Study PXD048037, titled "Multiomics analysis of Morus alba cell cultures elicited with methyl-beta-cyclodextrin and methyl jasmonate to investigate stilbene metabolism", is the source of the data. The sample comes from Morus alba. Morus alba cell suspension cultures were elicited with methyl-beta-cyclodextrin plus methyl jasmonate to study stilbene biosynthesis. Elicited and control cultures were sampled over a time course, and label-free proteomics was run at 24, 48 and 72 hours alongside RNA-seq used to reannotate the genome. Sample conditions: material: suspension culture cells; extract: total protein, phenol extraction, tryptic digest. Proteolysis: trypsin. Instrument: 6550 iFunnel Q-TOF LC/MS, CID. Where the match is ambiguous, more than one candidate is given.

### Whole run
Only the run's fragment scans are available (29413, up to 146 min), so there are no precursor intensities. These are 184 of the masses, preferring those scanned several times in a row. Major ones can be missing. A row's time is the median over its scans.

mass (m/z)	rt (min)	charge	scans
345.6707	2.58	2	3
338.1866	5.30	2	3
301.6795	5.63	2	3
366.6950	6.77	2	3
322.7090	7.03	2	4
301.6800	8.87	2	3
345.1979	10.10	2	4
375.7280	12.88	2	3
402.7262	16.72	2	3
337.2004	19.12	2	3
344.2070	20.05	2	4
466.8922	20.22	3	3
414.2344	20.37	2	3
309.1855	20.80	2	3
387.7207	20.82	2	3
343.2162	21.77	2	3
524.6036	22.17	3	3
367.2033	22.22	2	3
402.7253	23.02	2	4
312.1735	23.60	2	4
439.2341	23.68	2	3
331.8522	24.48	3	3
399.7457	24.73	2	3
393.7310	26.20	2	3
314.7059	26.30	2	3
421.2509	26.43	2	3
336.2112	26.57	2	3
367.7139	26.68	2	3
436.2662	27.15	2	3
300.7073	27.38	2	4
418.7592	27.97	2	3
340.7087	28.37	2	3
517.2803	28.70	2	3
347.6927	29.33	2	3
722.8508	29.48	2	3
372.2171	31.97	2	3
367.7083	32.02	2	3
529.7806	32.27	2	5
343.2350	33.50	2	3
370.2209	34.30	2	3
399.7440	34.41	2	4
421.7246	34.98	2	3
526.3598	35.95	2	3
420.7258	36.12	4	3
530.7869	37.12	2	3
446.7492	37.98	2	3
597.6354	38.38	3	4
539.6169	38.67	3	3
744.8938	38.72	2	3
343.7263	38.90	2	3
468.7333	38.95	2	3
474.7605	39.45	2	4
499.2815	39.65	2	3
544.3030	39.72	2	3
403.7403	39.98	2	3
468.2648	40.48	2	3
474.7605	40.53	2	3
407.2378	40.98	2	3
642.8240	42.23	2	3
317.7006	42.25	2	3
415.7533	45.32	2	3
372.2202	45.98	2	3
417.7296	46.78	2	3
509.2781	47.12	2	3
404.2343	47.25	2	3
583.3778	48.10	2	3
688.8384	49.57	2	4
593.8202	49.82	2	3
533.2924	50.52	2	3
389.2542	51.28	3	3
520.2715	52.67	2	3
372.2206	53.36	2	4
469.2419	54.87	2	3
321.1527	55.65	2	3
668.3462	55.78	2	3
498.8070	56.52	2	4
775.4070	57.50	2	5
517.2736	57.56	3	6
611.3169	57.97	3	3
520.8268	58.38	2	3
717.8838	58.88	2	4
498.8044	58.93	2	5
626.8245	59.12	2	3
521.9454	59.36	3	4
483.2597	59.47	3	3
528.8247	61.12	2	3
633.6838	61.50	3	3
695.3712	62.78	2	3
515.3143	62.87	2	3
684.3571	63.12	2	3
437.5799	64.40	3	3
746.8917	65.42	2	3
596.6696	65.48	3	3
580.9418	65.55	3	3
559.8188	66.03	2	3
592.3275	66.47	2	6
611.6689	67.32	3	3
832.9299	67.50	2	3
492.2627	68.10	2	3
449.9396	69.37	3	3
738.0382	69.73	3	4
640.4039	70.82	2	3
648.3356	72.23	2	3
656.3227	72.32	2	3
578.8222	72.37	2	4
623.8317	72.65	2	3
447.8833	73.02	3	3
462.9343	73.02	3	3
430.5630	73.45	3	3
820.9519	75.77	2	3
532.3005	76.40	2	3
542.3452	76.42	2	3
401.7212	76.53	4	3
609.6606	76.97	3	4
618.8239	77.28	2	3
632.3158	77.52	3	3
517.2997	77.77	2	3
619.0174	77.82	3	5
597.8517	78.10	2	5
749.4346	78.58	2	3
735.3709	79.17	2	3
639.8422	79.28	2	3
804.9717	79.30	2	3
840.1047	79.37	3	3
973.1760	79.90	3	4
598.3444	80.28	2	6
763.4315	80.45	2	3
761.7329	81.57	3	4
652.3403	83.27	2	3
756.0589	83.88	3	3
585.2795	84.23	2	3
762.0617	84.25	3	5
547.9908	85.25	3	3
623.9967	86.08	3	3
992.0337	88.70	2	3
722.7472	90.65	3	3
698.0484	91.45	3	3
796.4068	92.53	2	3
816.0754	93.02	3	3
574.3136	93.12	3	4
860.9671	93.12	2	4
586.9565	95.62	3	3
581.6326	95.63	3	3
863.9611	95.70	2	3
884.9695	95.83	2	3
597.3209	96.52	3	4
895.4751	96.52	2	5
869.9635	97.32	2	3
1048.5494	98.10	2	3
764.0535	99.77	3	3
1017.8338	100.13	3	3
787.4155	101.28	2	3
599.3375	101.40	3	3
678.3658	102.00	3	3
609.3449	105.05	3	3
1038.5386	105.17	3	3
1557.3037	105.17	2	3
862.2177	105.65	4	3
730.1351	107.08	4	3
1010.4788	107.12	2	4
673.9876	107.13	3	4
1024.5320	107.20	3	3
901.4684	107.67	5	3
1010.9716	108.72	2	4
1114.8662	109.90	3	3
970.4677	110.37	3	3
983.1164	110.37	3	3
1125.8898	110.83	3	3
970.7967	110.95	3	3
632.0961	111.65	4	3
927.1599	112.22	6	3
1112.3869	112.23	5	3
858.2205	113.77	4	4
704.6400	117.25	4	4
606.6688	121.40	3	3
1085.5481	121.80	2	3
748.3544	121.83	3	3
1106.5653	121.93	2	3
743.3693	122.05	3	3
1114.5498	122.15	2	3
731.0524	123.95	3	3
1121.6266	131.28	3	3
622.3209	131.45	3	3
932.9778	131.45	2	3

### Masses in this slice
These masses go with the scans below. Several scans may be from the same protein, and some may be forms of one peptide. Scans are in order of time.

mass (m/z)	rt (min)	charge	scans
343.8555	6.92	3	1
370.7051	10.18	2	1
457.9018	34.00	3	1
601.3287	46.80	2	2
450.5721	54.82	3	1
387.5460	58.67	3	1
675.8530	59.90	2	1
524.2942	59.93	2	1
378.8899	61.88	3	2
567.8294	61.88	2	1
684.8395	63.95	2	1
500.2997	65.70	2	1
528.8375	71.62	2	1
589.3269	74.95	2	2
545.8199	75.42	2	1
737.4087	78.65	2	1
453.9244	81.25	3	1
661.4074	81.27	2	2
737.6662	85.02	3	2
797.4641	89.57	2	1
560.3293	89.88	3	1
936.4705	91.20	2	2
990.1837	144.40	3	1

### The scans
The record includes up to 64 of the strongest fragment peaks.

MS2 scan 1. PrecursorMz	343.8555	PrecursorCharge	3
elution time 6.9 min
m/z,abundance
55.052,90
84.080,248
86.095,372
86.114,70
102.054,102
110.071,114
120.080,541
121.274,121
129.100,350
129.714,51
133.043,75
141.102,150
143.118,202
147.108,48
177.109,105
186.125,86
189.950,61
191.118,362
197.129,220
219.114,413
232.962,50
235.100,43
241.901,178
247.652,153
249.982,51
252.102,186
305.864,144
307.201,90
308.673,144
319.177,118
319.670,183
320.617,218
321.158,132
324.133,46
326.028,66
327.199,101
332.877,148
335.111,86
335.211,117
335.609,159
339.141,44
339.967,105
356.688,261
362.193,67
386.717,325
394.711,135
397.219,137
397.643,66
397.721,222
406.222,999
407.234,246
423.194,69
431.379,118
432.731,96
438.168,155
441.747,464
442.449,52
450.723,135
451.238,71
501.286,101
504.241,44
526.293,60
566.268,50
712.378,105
Ions assigned:
mz,ion
406.222,y7 2+
120.080,imm. F
441.747,y8 2+
219.114,b2
191.118,a2
356.688,y6 2+
319.670,y5-NH3 2+
397.219,y7-H2O 2+
321.158,b6 2+
319.177,y5-H2O 2+
110.071,imm. H
712.378,y6
324.133,internal-GEH
Ranking:
#1 FAVGEHNKK [0.95]

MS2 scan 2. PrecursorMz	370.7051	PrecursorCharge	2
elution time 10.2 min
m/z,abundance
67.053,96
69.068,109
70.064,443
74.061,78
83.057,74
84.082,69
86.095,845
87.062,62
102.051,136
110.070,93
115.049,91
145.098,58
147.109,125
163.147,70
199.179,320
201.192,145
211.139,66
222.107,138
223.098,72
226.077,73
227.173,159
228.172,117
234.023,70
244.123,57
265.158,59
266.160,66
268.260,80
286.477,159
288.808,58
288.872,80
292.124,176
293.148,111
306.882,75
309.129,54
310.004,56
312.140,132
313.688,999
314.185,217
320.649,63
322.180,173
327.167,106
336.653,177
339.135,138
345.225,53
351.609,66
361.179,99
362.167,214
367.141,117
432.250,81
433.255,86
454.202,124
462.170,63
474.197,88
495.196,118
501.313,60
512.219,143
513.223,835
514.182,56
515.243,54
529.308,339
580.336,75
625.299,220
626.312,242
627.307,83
Ions assigned:
mz,ion
313.688,y6 2+
70.064,imm. P
529.308,y5
115.049,b2
432.250,y4
265.158,y5 2+
345.225,y3
Ranking:
#1 GGPPSAVR [0.95]

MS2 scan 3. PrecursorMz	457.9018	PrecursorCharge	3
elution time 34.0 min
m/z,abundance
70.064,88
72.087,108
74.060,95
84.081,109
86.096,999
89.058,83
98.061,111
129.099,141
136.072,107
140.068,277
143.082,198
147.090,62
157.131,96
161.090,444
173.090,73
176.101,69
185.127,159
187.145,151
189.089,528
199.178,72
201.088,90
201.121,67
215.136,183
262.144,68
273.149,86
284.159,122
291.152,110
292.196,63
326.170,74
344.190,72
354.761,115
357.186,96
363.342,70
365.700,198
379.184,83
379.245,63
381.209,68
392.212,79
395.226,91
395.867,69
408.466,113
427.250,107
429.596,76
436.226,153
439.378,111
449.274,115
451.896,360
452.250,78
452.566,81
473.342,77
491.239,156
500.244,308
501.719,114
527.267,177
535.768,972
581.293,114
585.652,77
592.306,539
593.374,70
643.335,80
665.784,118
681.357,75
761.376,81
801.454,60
Ions assigned:
mz,ion
86.096,imm. L/I
535.768,y9 2+
592.306,y10 2+
189.089,b2
161.090,a2
451.896,prec-H2O 3+
500.244,y8 2+
527.267,y4
185.127,internal-IA
491.239,y8-H2O 2+
284.159,b3-H2O
74.060,imm. T
201.088,internal-AE
379.184,y6 2+
Ranking:
#1 STIAELTEQHSR [0.90]

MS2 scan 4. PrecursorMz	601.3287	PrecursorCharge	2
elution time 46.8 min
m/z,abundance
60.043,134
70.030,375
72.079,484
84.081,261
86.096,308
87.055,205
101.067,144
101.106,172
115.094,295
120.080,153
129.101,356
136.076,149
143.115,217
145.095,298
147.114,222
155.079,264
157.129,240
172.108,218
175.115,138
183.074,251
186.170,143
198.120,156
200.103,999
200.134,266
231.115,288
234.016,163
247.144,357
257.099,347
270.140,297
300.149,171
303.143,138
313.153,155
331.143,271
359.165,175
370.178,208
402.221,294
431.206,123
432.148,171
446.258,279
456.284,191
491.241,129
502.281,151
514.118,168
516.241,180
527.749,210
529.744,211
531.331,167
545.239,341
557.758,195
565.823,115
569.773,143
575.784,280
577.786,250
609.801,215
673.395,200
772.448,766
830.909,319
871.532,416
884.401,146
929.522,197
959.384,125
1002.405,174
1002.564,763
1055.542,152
Ions assigned:
mz,ion
200.103,b2
772.448,y7
1002.564,y9
72.079,imm. V
871.532,y8
129.101,y1-H2O
446.258,y4
331.143,b3
84.081,imm. K-NH3
183.074,b2-NH3
147.114,y1
172.108,a2
673.395,y6
1055.542,b10
303.143,a3
565.823,y10 2+
Ranking:
#1 AQMVVQVEAVK [0.90]

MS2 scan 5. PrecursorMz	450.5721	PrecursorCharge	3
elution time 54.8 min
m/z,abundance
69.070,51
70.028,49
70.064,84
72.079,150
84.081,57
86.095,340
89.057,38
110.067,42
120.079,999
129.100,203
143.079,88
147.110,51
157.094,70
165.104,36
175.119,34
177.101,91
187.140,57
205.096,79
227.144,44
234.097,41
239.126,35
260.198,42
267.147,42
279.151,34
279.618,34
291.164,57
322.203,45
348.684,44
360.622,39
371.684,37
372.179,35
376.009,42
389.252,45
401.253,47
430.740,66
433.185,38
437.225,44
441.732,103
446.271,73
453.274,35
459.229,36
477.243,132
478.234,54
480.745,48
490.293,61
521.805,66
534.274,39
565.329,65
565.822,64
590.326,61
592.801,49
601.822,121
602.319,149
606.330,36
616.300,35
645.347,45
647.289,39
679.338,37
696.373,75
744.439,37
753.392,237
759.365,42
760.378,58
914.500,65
Ions assigned:
mz,ion
120.079,imm. F
86.095,imm. L/I
129.100,y1-H2O
602.319,y10 2+ isotope
477.243,y4
601.822,y10 2+
70.064,imm. P
521.805,y9 2+
914.500,y8
590.326,y5
760.378,b6
84.081,imm. K-NH3
291.164,y3
147.110,y1
592.801,y10-H2O 2+
437.225,b7 2+
647.289,b5
371.684,b6-H2O 2+
459.229,y4-H2O
239.126,y4 2+
372.179,b6-NH3 2+
Ranking:
#1 FC[Carbamidomethyl]KPNLIWSGK [0.99]

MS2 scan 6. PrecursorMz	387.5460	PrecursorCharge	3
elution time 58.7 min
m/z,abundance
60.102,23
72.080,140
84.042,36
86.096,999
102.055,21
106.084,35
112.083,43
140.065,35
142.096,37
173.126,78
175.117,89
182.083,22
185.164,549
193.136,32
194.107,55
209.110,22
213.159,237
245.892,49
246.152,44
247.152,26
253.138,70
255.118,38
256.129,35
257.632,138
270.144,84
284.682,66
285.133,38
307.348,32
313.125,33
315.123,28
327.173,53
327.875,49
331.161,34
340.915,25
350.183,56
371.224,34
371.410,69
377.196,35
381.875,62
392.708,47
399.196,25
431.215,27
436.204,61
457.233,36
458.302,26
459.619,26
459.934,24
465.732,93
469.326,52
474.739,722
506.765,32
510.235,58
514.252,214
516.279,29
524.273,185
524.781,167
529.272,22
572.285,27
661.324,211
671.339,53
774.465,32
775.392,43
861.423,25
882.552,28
Ions assigned:
mz,ion
86.096,imm. L/I
474.739,y8 2+
185.164,a2
213.159,b2
514.252,y4
661.324,y5
524.273,y9 2+
72.080,imm. V
257.632,y4 2+
465.732,y8-H2O 2+
175.117,y1
381.875,prec-NH3 3+
246.152,y2
285.133,internal-FH
377.196,y3
331.161,y5 2+
431.215,y7 2+
861.423,y7
Ranking:
#1 LVSSLFHMAR [0.99]

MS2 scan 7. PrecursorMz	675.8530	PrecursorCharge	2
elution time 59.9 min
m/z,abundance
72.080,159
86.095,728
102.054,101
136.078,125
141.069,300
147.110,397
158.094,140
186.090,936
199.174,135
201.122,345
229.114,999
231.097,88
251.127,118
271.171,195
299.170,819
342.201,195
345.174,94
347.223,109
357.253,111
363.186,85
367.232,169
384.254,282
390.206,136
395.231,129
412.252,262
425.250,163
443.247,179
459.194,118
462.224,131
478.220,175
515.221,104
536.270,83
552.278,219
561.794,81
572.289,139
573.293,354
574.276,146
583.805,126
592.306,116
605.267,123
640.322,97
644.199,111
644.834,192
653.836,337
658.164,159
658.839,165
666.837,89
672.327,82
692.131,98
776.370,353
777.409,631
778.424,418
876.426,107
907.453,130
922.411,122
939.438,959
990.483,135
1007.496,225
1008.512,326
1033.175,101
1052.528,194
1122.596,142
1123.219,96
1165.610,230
Ions assigned:
mz,ion
939.438,y8
186.090,b2
299.170,b3
86.095,imm. L/I
147.110,y1
573.293,y5-H2O
776.370,y7
412.252,b4
1165.610,y10
1052.528,y9
478.220,y4
574.276,y5-NH3
158.094,a2
395.231,b4-NH3
136.078,imm. Y
922.411,y8-NH3
102.054,imm. E
640.322,y11 2+
345.174,y3-H2O
666.837,prec-H2O 2+
363.186,y3
672.327,b6-NH3
Ranking:
#1 ANLLYNAIDESK [0.99]

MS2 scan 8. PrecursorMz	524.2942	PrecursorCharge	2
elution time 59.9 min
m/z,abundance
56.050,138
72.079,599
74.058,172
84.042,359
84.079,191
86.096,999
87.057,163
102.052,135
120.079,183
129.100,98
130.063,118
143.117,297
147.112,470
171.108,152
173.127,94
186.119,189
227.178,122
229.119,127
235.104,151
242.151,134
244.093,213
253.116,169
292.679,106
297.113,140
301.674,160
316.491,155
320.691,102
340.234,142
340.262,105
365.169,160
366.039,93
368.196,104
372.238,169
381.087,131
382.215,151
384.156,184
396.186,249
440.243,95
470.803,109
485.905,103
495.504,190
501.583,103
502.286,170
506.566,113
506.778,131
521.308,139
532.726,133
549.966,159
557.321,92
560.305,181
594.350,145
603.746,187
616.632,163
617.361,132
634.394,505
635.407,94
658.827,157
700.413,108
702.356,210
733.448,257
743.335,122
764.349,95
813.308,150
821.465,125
Ions assigned:
mz,ion
86.096,imm. L/I
72.079,imm. V
634.394,y5
147.112,y1
733.448,y6
396.186,b4-H2O
244.093,b2
84.079,imm. K-NH3
120.079,imm. F
87.057,imm. N
521.308,y4
617.361,y5-NH3
Ranking:
#1 ENAVLQFVK [0.99]

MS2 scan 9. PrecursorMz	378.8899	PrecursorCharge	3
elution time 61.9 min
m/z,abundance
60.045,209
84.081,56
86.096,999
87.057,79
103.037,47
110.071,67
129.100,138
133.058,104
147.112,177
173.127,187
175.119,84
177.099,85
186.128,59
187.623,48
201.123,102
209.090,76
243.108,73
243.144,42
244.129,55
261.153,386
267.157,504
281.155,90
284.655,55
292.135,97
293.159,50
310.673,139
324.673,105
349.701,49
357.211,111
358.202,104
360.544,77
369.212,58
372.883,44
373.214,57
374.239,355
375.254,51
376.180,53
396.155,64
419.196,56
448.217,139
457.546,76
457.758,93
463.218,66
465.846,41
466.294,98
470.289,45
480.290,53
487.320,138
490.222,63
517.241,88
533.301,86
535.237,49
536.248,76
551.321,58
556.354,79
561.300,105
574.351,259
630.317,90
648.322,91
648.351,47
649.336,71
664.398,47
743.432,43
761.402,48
Ions assigned:
mz,ion
86.096,imm. L/I
261.153,y2
374.239,y3
574.351,y5
60.045,imm. S
173.127,internal-LS-CO
147.112,y1
448.217,b4
129.100,y1-H2O
487.320,y4
357.211,y3-NH3
324.673,b6 2+
561.300,b5
201.123,internal-LS
648.322,b6
630.317,b6-H2O
281.155,b5 2+
556.354,y5-H2O
463.218,internal-DFLS
373.214,prec-NH3 3+
84.081,imm. K-NH3
244.129,y2-NH3
187.623,y3 2+
761.402,b7
470.289,y4-NH3
372.883,prec-H2O 3+
243.144,y2-H2O
Ranking:
#1 GKDFLSIINK [0.99]

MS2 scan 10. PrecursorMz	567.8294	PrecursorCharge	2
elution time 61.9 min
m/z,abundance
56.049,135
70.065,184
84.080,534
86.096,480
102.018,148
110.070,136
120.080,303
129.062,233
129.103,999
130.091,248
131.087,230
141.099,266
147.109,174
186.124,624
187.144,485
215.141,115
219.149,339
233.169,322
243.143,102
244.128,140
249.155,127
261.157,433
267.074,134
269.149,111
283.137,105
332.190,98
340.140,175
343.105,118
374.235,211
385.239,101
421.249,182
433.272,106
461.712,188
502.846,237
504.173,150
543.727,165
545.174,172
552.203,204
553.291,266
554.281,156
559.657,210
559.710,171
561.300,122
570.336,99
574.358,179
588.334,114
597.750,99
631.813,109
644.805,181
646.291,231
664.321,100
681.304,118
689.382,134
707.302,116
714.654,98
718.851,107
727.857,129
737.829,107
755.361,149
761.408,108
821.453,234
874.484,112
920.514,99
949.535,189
Same neutral mass as scan 9, at another charge and at about the same time. The peaks in common include scan 9's b5, b7, y2, y3 and y5.
Ions assigned:
mz,ion
129.103,y1-H2O
186.124,b2
84.080,imm. K-NH3
86.096,imm. L/I
261.157,y2
120.080,imm. F
374.235,y3
949.535,y8
574.358,y5
244.128,y2-NH3
561.300,b5
761.408,b7
283.137,b3-H2O
243.143,y2-H2O
Ranking:
#1 GKDFLSIINK [0.90]

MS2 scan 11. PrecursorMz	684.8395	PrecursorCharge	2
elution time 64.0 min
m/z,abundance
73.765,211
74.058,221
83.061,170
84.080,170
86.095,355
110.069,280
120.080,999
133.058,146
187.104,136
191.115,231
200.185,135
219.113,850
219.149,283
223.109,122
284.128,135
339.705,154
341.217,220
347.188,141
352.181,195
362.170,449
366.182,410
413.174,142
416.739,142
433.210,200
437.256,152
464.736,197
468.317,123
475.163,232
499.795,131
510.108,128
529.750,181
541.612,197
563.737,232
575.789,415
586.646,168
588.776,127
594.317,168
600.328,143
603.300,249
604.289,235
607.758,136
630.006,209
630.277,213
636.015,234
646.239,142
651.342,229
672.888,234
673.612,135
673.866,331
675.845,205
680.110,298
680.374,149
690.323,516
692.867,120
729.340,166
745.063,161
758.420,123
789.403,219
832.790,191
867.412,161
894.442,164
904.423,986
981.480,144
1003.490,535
Ions assigned:
mz,ion
120.080,imm. F
904.423,y8
219.113,b2
1003.490,y9
690.323,y6
362.170,internal-FVD
575.789,y10 2+
366.182,b3
603.300,y5
191.115,a2
789.403,y7
675.845,prec-H2O 2+
433.210,internal-AFVD
84.080,imm. K-NH3
Ranking:
#1 FAFVDVSPEETK [0.99]

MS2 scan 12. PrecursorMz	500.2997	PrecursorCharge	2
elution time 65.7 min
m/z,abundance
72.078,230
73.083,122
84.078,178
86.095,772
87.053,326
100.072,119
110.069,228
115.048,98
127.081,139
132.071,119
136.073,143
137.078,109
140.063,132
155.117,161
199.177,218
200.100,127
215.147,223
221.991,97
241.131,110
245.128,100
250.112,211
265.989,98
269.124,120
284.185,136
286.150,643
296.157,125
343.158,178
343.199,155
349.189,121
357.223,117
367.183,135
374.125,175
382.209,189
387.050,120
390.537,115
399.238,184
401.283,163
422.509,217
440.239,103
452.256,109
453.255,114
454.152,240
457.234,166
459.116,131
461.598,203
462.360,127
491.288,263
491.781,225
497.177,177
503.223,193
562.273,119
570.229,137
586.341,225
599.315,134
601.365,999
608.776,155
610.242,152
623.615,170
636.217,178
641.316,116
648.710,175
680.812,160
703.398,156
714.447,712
Ions assigned: no ion series assigned
Ranking: unassigned

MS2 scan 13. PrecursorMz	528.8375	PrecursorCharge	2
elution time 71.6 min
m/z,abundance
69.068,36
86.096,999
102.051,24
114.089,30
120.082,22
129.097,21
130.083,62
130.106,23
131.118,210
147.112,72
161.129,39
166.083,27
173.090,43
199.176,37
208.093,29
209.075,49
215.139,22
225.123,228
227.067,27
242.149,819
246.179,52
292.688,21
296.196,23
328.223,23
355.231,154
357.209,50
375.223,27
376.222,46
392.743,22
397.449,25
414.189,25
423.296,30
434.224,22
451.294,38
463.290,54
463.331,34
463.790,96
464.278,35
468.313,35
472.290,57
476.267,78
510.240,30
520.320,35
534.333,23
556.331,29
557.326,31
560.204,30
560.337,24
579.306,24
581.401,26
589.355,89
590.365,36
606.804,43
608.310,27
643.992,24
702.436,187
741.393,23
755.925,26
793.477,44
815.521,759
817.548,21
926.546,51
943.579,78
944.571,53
Ions assigned:
mz,ion
86.096,imm. L/I
242.149,b2
815.521,y7
225.123,b2-NH3
702.436,y6
355.231,b3
589.355,y5
943.579,y8
476.267,y4
147.112,y1
472.290,y8 2+
463.290,y8-H2O 2+
246.179,y2
926.546,y8-NH3
357.209,y3-H2O
793.477,b7-H2O
451.294,b4-NH3
520.320,prec-NH3 2+
468.313,b4
375.223,y3
581.401,b5
328.223,internal-LLT
215.139,internal-LT
Ranking:
#1 IQLLLTEVK [0.99]

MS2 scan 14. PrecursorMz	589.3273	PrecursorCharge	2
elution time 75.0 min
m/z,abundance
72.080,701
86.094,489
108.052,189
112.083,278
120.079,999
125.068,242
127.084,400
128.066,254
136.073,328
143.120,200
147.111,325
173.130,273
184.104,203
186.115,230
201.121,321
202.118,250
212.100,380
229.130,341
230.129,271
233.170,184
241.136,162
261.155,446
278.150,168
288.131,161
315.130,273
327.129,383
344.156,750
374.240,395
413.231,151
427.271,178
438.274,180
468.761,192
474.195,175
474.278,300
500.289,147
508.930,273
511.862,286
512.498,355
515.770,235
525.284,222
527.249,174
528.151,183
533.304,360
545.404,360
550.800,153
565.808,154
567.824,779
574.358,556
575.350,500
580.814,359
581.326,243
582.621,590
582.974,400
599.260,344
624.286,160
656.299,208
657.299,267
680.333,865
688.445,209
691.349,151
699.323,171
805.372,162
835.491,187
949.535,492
Against scan 9, this peptide measures about 42.99 Da heavier. Recurring here: scan 9's y1, y2, y3 and y5.
Ions assigned:
mz,ion
120.079,imm. F
344.156,b3
574.358,y5
949.535,y8
86.094,imm. L/I
261.155,y2
374.240,y3
327.129,b3-NH3
212.100,b2-NH3
580.814,prec-NH3 2+
229.130,b2
147.111,y1
474.195,b4-NH3
691.349,b6
Ranking:
#1 GK[Carbamyl]DFLSIINK [0.85]

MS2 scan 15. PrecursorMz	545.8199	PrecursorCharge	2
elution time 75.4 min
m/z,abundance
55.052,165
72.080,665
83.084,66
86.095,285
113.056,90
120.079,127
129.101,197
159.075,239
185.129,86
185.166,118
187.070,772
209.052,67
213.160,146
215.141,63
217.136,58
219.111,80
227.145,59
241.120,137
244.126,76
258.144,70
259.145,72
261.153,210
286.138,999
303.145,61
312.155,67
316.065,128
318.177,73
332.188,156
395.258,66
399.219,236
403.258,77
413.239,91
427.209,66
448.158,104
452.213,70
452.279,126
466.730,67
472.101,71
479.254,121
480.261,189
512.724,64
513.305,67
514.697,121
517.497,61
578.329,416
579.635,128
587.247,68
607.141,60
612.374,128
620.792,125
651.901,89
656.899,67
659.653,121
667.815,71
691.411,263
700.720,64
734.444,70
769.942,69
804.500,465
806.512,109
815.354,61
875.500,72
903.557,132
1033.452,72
Ions assigned:
mz,ion
286.138,b3
187.070,b2
72.080,imm. V
804.500,y7
578.329,y5
86.095,imm. L/I
691.411,y6
159.075,a2
399.219,b4
261.153,y2
129.101,y1-H2O
332.188,y3
213.160,internal-VL
903.557,y8
120.079,imm. F
452.279,y8 2+
479.254,y4
219.111,internal-FA
244.126,y2-NH3
318.177,internal-VFA
258.144,a3
Ranking:
#1 DAVLLVFANK via the M+1 peak [0.90]

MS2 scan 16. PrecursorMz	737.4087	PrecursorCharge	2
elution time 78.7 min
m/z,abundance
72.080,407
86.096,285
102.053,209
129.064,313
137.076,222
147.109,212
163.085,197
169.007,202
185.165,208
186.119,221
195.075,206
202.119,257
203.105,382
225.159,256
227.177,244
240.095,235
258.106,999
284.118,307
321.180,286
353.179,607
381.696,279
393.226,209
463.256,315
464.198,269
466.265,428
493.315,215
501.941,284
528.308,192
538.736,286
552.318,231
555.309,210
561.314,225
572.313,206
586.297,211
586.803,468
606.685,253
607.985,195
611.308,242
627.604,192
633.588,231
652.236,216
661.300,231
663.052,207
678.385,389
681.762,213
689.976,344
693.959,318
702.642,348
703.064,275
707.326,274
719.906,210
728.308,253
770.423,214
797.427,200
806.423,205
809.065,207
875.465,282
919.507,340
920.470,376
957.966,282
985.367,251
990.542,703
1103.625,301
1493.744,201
Ions assigned:
mz,ion
258.106,b2
990.542,y10
353.179,b3-H2O
466.265,b4-H2O
919.507,y9
463.256,y5
1103.625,y11
321.180,y3
86.096,imm. L/I
240.095,b2-H2O
552.318,y11 2+
555.309,b5
806.423,y8
797.427,b7
Ranking:
#1 EQLLALETLAASSK [0.99]

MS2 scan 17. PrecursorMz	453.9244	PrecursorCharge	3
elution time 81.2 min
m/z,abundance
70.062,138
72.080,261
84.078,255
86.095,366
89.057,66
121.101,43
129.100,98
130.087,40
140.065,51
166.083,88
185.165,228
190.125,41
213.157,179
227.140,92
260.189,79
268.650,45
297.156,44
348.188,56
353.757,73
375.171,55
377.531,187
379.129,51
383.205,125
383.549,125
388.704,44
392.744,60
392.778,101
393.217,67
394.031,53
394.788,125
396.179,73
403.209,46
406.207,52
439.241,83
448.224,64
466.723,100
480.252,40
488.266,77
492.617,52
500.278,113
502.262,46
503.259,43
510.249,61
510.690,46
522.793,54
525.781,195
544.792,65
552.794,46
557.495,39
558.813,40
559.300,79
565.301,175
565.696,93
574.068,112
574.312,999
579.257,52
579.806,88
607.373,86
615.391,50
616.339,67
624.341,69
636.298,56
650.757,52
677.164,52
Ions assigned: no ion series assigned
Ranking: no confident match

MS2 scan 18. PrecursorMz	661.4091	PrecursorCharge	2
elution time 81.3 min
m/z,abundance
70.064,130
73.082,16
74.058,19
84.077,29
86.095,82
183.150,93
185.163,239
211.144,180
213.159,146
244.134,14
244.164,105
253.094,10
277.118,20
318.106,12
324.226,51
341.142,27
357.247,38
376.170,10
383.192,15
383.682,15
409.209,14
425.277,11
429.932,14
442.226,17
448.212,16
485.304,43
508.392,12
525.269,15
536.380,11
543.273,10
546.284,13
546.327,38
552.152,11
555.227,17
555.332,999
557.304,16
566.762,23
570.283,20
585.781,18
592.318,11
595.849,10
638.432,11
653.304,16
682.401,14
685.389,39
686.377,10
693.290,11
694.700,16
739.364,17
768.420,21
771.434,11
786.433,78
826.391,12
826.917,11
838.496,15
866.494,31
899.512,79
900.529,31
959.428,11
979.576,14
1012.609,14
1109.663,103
Ions assigned:
mz,ion
555.332,y11 2+
185.163,a2
211.144,internal-PL
213.159,b2
70.064,imm. P
244.164,y2
1109.663,y11
183.150,internal-PL-CO
86.095,imm. L/I
899.512,y9
786.433,y8
324.226,internal-PLL
485.304,y5
685.389,y7
357.247,y3
546.327,y11-H2O 2+
768.420,y8-H2O
1012.609,y10
536.380,b5
425.277,internal-PLLT
595.849,y12-H2O 2+
Ranking:
#1 LVPLLTEAGALPK [0.99]

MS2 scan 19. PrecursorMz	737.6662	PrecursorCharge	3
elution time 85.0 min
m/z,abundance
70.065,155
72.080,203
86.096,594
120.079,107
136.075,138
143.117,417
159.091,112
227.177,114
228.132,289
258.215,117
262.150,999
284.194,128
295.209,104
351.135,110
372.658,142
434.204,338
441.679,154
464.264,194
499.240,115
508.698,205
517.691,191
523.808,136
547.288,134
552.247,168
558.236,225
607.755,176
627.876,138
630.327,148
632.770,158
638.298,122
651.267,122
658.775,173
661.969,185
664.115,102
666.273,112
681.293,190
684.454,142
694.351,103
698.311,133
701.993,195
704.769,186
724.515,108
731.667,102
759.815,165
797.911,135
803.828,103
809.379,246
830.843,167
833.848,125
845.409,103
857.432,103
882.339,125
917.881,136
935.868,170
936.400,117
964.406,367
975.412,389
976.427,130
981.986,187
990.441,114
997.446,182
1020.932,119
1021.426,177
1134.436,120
Ions assigned: no ion series assigned
Ranking: unknown

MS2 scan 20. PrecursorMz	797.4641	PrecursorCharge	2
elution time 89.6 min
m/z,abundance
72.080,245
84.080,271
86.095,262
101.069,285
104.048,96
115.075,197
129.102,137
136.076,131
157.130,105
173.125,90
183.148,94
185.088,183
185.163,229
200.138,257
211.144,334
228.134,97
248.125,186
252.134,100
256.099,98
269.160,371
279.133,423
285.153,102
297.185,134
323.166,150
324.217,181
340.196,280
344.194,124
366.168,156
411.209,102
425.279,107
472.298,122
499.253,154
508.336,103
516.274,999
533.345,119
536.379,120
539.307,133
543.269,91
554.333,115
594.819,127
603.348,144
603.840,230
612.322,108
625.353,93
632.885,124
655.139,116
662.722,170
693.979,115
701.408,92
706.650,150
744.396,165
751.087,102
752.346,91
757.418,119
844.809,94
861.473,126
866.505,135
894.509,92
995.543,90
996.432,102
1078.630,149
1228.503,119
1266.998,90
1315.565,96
Ions assigned:
mz,ion
516.274,y5
340.196,internal-PK[Carbamyl]A
86.095,imm. L/I
72.080,imm. V
185.163,a2
248.125,y3
499.253,y5-NH3
1078.630,b11
536.379,b5
757.418,y8
625.353,internal-PLLTEA
Ranking:
#1 LVPLLTEAGALPK[Carbamyl]ASA [0.40]

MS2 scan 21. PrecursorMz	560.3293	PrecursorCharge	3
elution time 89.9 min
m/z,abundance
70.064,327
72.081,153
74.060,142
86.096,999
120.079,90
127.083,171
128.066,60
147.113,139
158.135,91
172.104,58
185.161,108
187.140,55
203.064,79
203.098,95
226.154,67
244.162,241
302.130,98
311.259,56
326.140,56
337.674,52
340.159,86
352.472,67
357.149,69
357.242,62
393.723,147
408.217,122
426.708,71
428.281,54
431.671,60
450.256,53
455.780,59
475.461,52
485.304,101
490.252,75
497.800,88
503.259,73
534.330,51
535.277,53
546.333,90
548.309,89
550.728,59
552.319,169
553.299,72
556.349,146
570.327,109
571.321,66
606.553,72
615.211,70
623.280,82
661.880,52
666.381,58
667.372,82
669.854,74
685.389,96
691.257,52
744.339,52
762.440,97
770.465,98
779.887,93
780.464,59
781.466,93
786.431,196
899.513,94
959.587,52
Ions assigned:
mz,ion
86.096,imm. L/I
70.064,imm. P
244.162,y2
786.431,y8
552.319,b5-H2O
72.081,imm. V
393.723,y8 2+
556.349,y6
74.060,y1 2+
147.113,y1
570.327,b5
485.304,y5
762.440,b7-H2O
685.389,y7
899.513,y9
546.333,y11-H2O 2+
497.800,b9 2+
340.159,b3-H2O
667.372,b6
553.299,b5-NH3
226.154,y2-H2O
780.464,b7
428.281,y4
450.256,y9 2+
661.880,b13 2+
Ranking:
#1 [Carbamyl]-EGKLVPLLTEAGALPK [0.45]
#2 EGK[Carbamyl]LVPLLTEAGALPK [0.40]
These differ only in where the modification sits.

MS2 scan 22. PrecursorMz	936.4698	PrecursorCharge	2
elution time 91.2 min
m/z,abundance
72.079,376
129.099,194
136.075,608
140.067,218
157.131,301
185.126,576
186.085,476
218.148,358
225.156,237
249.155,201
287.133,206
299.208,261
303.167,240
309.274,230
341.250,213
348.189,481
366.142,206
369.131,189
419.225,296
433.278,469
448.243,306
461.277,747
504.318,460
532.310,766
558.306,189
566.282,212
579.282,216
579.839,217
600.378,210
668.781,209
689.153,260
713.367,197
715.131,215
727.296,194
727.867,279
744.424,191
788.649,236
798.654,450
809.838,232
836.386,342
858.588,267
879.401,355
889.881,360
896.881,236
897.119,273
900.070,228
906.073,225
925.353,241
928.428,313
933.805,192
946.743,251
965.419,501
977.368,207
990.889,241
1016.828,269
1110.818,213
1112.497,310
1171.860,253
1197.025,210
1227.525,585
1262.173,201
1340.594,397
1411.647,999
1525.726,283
Ions assigned:
mz,ion
1411.647,y12
532.310,b5
461.277,b4
136.075,imm. Y
1227.525,y10
185.126,b2
965.419,y8
348.189,b3
504.318,a5
1340.594,y11
218.148,y2
836.386,y7
1112.497,y9
448.243,y4
157.131,a2
579.282,y5
Ranking:
#1 LAYIALDFEQEMETAK [0.90]

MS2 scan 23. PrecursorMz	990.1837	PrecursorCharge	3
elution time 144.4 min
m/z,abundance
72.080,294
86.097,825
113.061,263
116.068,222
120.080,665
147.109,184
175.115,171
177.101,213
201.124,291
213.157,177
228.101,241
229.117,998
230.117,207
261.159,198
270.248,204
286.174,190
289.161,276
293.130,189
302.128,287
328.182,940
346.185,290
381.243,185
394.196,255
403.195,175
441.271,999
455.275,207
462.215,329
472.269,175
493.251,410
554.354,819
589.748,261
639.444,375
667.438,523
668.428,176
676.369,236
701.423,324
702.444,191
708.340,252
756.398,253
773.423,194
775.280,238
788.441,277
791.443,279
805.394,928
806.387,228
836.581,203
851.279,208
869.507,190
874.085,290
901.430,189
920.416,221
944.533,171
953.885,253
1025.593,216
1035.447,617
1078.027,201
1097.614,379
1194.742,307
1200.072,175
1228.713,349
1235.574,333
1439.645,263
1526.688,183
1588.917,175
Ions assigned:
mz,ion
441.271,b4
229.117,b2
328.182,b3
805.394,y7
86.097,imm. L/I
554.354,b5
120.080,imm. F
1035.447,y9
667.438,b6
493.251,y4
1097.614,b10-H2O
639.444,a6
1228.713,b11
1235.574,y11
72.080,imm. V
201.124,a2
346.185,y3
289.161,y2
1439.645,y13
394.196,y7-H2O 2+
708.340,y6
920.416,y8
1078.027,y20 2+
261.159,internal-LF
286.174,internal-TAL
1526.688,y14
213.157,internal-LV
403.195,y7 2+
Ranking:
#1 DLVLLLFETALLTSGFSLDDPNTFGNR [0.99]

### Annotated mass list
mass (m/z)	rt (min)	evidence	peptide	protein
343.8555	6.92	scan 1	FAVGEHNKK	Cysteine proteinase inhibitor (W9RU19)
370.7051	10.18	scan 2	GGPPSAVR	ER membrane protein complex subunit 10 (W9S3W5)
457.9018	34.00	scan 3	STIAELTEQHSR	Uncharacterized protein (W9R374)
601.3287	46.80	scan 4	AQMVVQVEAVK	Nucleoid-associated protein (W9RZY9)
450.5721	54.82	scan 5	FC[Carbamidomethyl]KPNLIWSGK	Phosphoserine aminotransferase (W9SMR2)
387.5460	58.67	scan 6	LVSSLFHMAR	Vacuolar protein sorting-associated protein 4 (W9QRN7)
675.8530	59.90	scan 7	ANLLYNAIDESK	Phosphoserine aminotransferase (W9SMR2)
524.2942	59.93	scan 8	ENAVLQFVK	Cysteine proteinase inhibitor (W9RU19)
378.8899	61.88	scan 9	GKDFLSIINK	Phosphoserine aminotransferase (W9SMR2)
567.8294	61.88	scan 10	GKDFLSIINK	Phosphoserine aminotransferase (W9SMR2)
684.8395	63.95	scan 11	FAFVDVSPEETK	Protein TIC 40, chloroplastic (W9R4M4)
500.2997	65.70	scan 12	no label	-
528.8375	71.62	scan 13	IQLLLTEVK	60S acidic ribosomal protein P2B (W9QTA2)
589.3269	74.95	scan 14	GK[Carbamyl]DFLSIINK	Phosphoserine aminotransferase (W9SMR2)
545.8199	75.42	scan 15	DAVLLVFANK via the M+1 peak	ADP-ribosylation factor 2 (W9RIR7)
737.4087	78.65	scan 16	EQLLALETLAASSK	Uncharacterized protein (W9R374)
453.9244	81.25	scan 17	no label	-
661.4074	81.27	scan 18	LVPLLTEAGALPK	Glutaredoxin (X2C0H0)
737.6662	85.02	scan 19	no label	-
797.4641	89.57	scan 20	LVPLLTEAGALPK[Carbamyl]ASA (only a guess)	Glutaredoxin (X2C0H0), if the peptide is right
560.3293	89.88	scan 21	[Carbamyl]-EGKLVPLLTEAGALPK (site uncertain)	Glutaredoxin (X2C0H0)
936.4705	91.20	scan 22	LAYIALDFEQEMETAK	a variant or close relative of Actin-7 (W9REV6)
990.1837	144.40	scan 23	DLVLLLFETALLTSGFSLDDPNTFGNR	Heat shock cognate protein 80 (W9RXY8)

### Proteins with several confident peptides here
- Scans 1 and 8: 2 peptides of Cysteine proteinase inhibitor (L484_004721, W9RU19, Morus notabilis). These scans cover residues 24-41 of its 101 residues.
- Scans 3 and 16: 2 peptides of Uncharacterized protein (L484_009331, W9R374, Morus notabilis). These scans cover residues 338-351 and 937-948 of its 1381 residues.
- Scans 5, 7, 9, 10 and 14: 3 peptides of Phosphoserine aminotransferase (L484_026578, W9SMR2, Morus notabilis). These scans cover residues 104-113, 174-184 and 332-343 of its 422 residues.
- Scans 18 and 21: 2 peptides of Glutaredoxin (X2C0H0, Morus alba). These scans cover residues 8-23 of its 26 residues. Scan 20 may belong here too.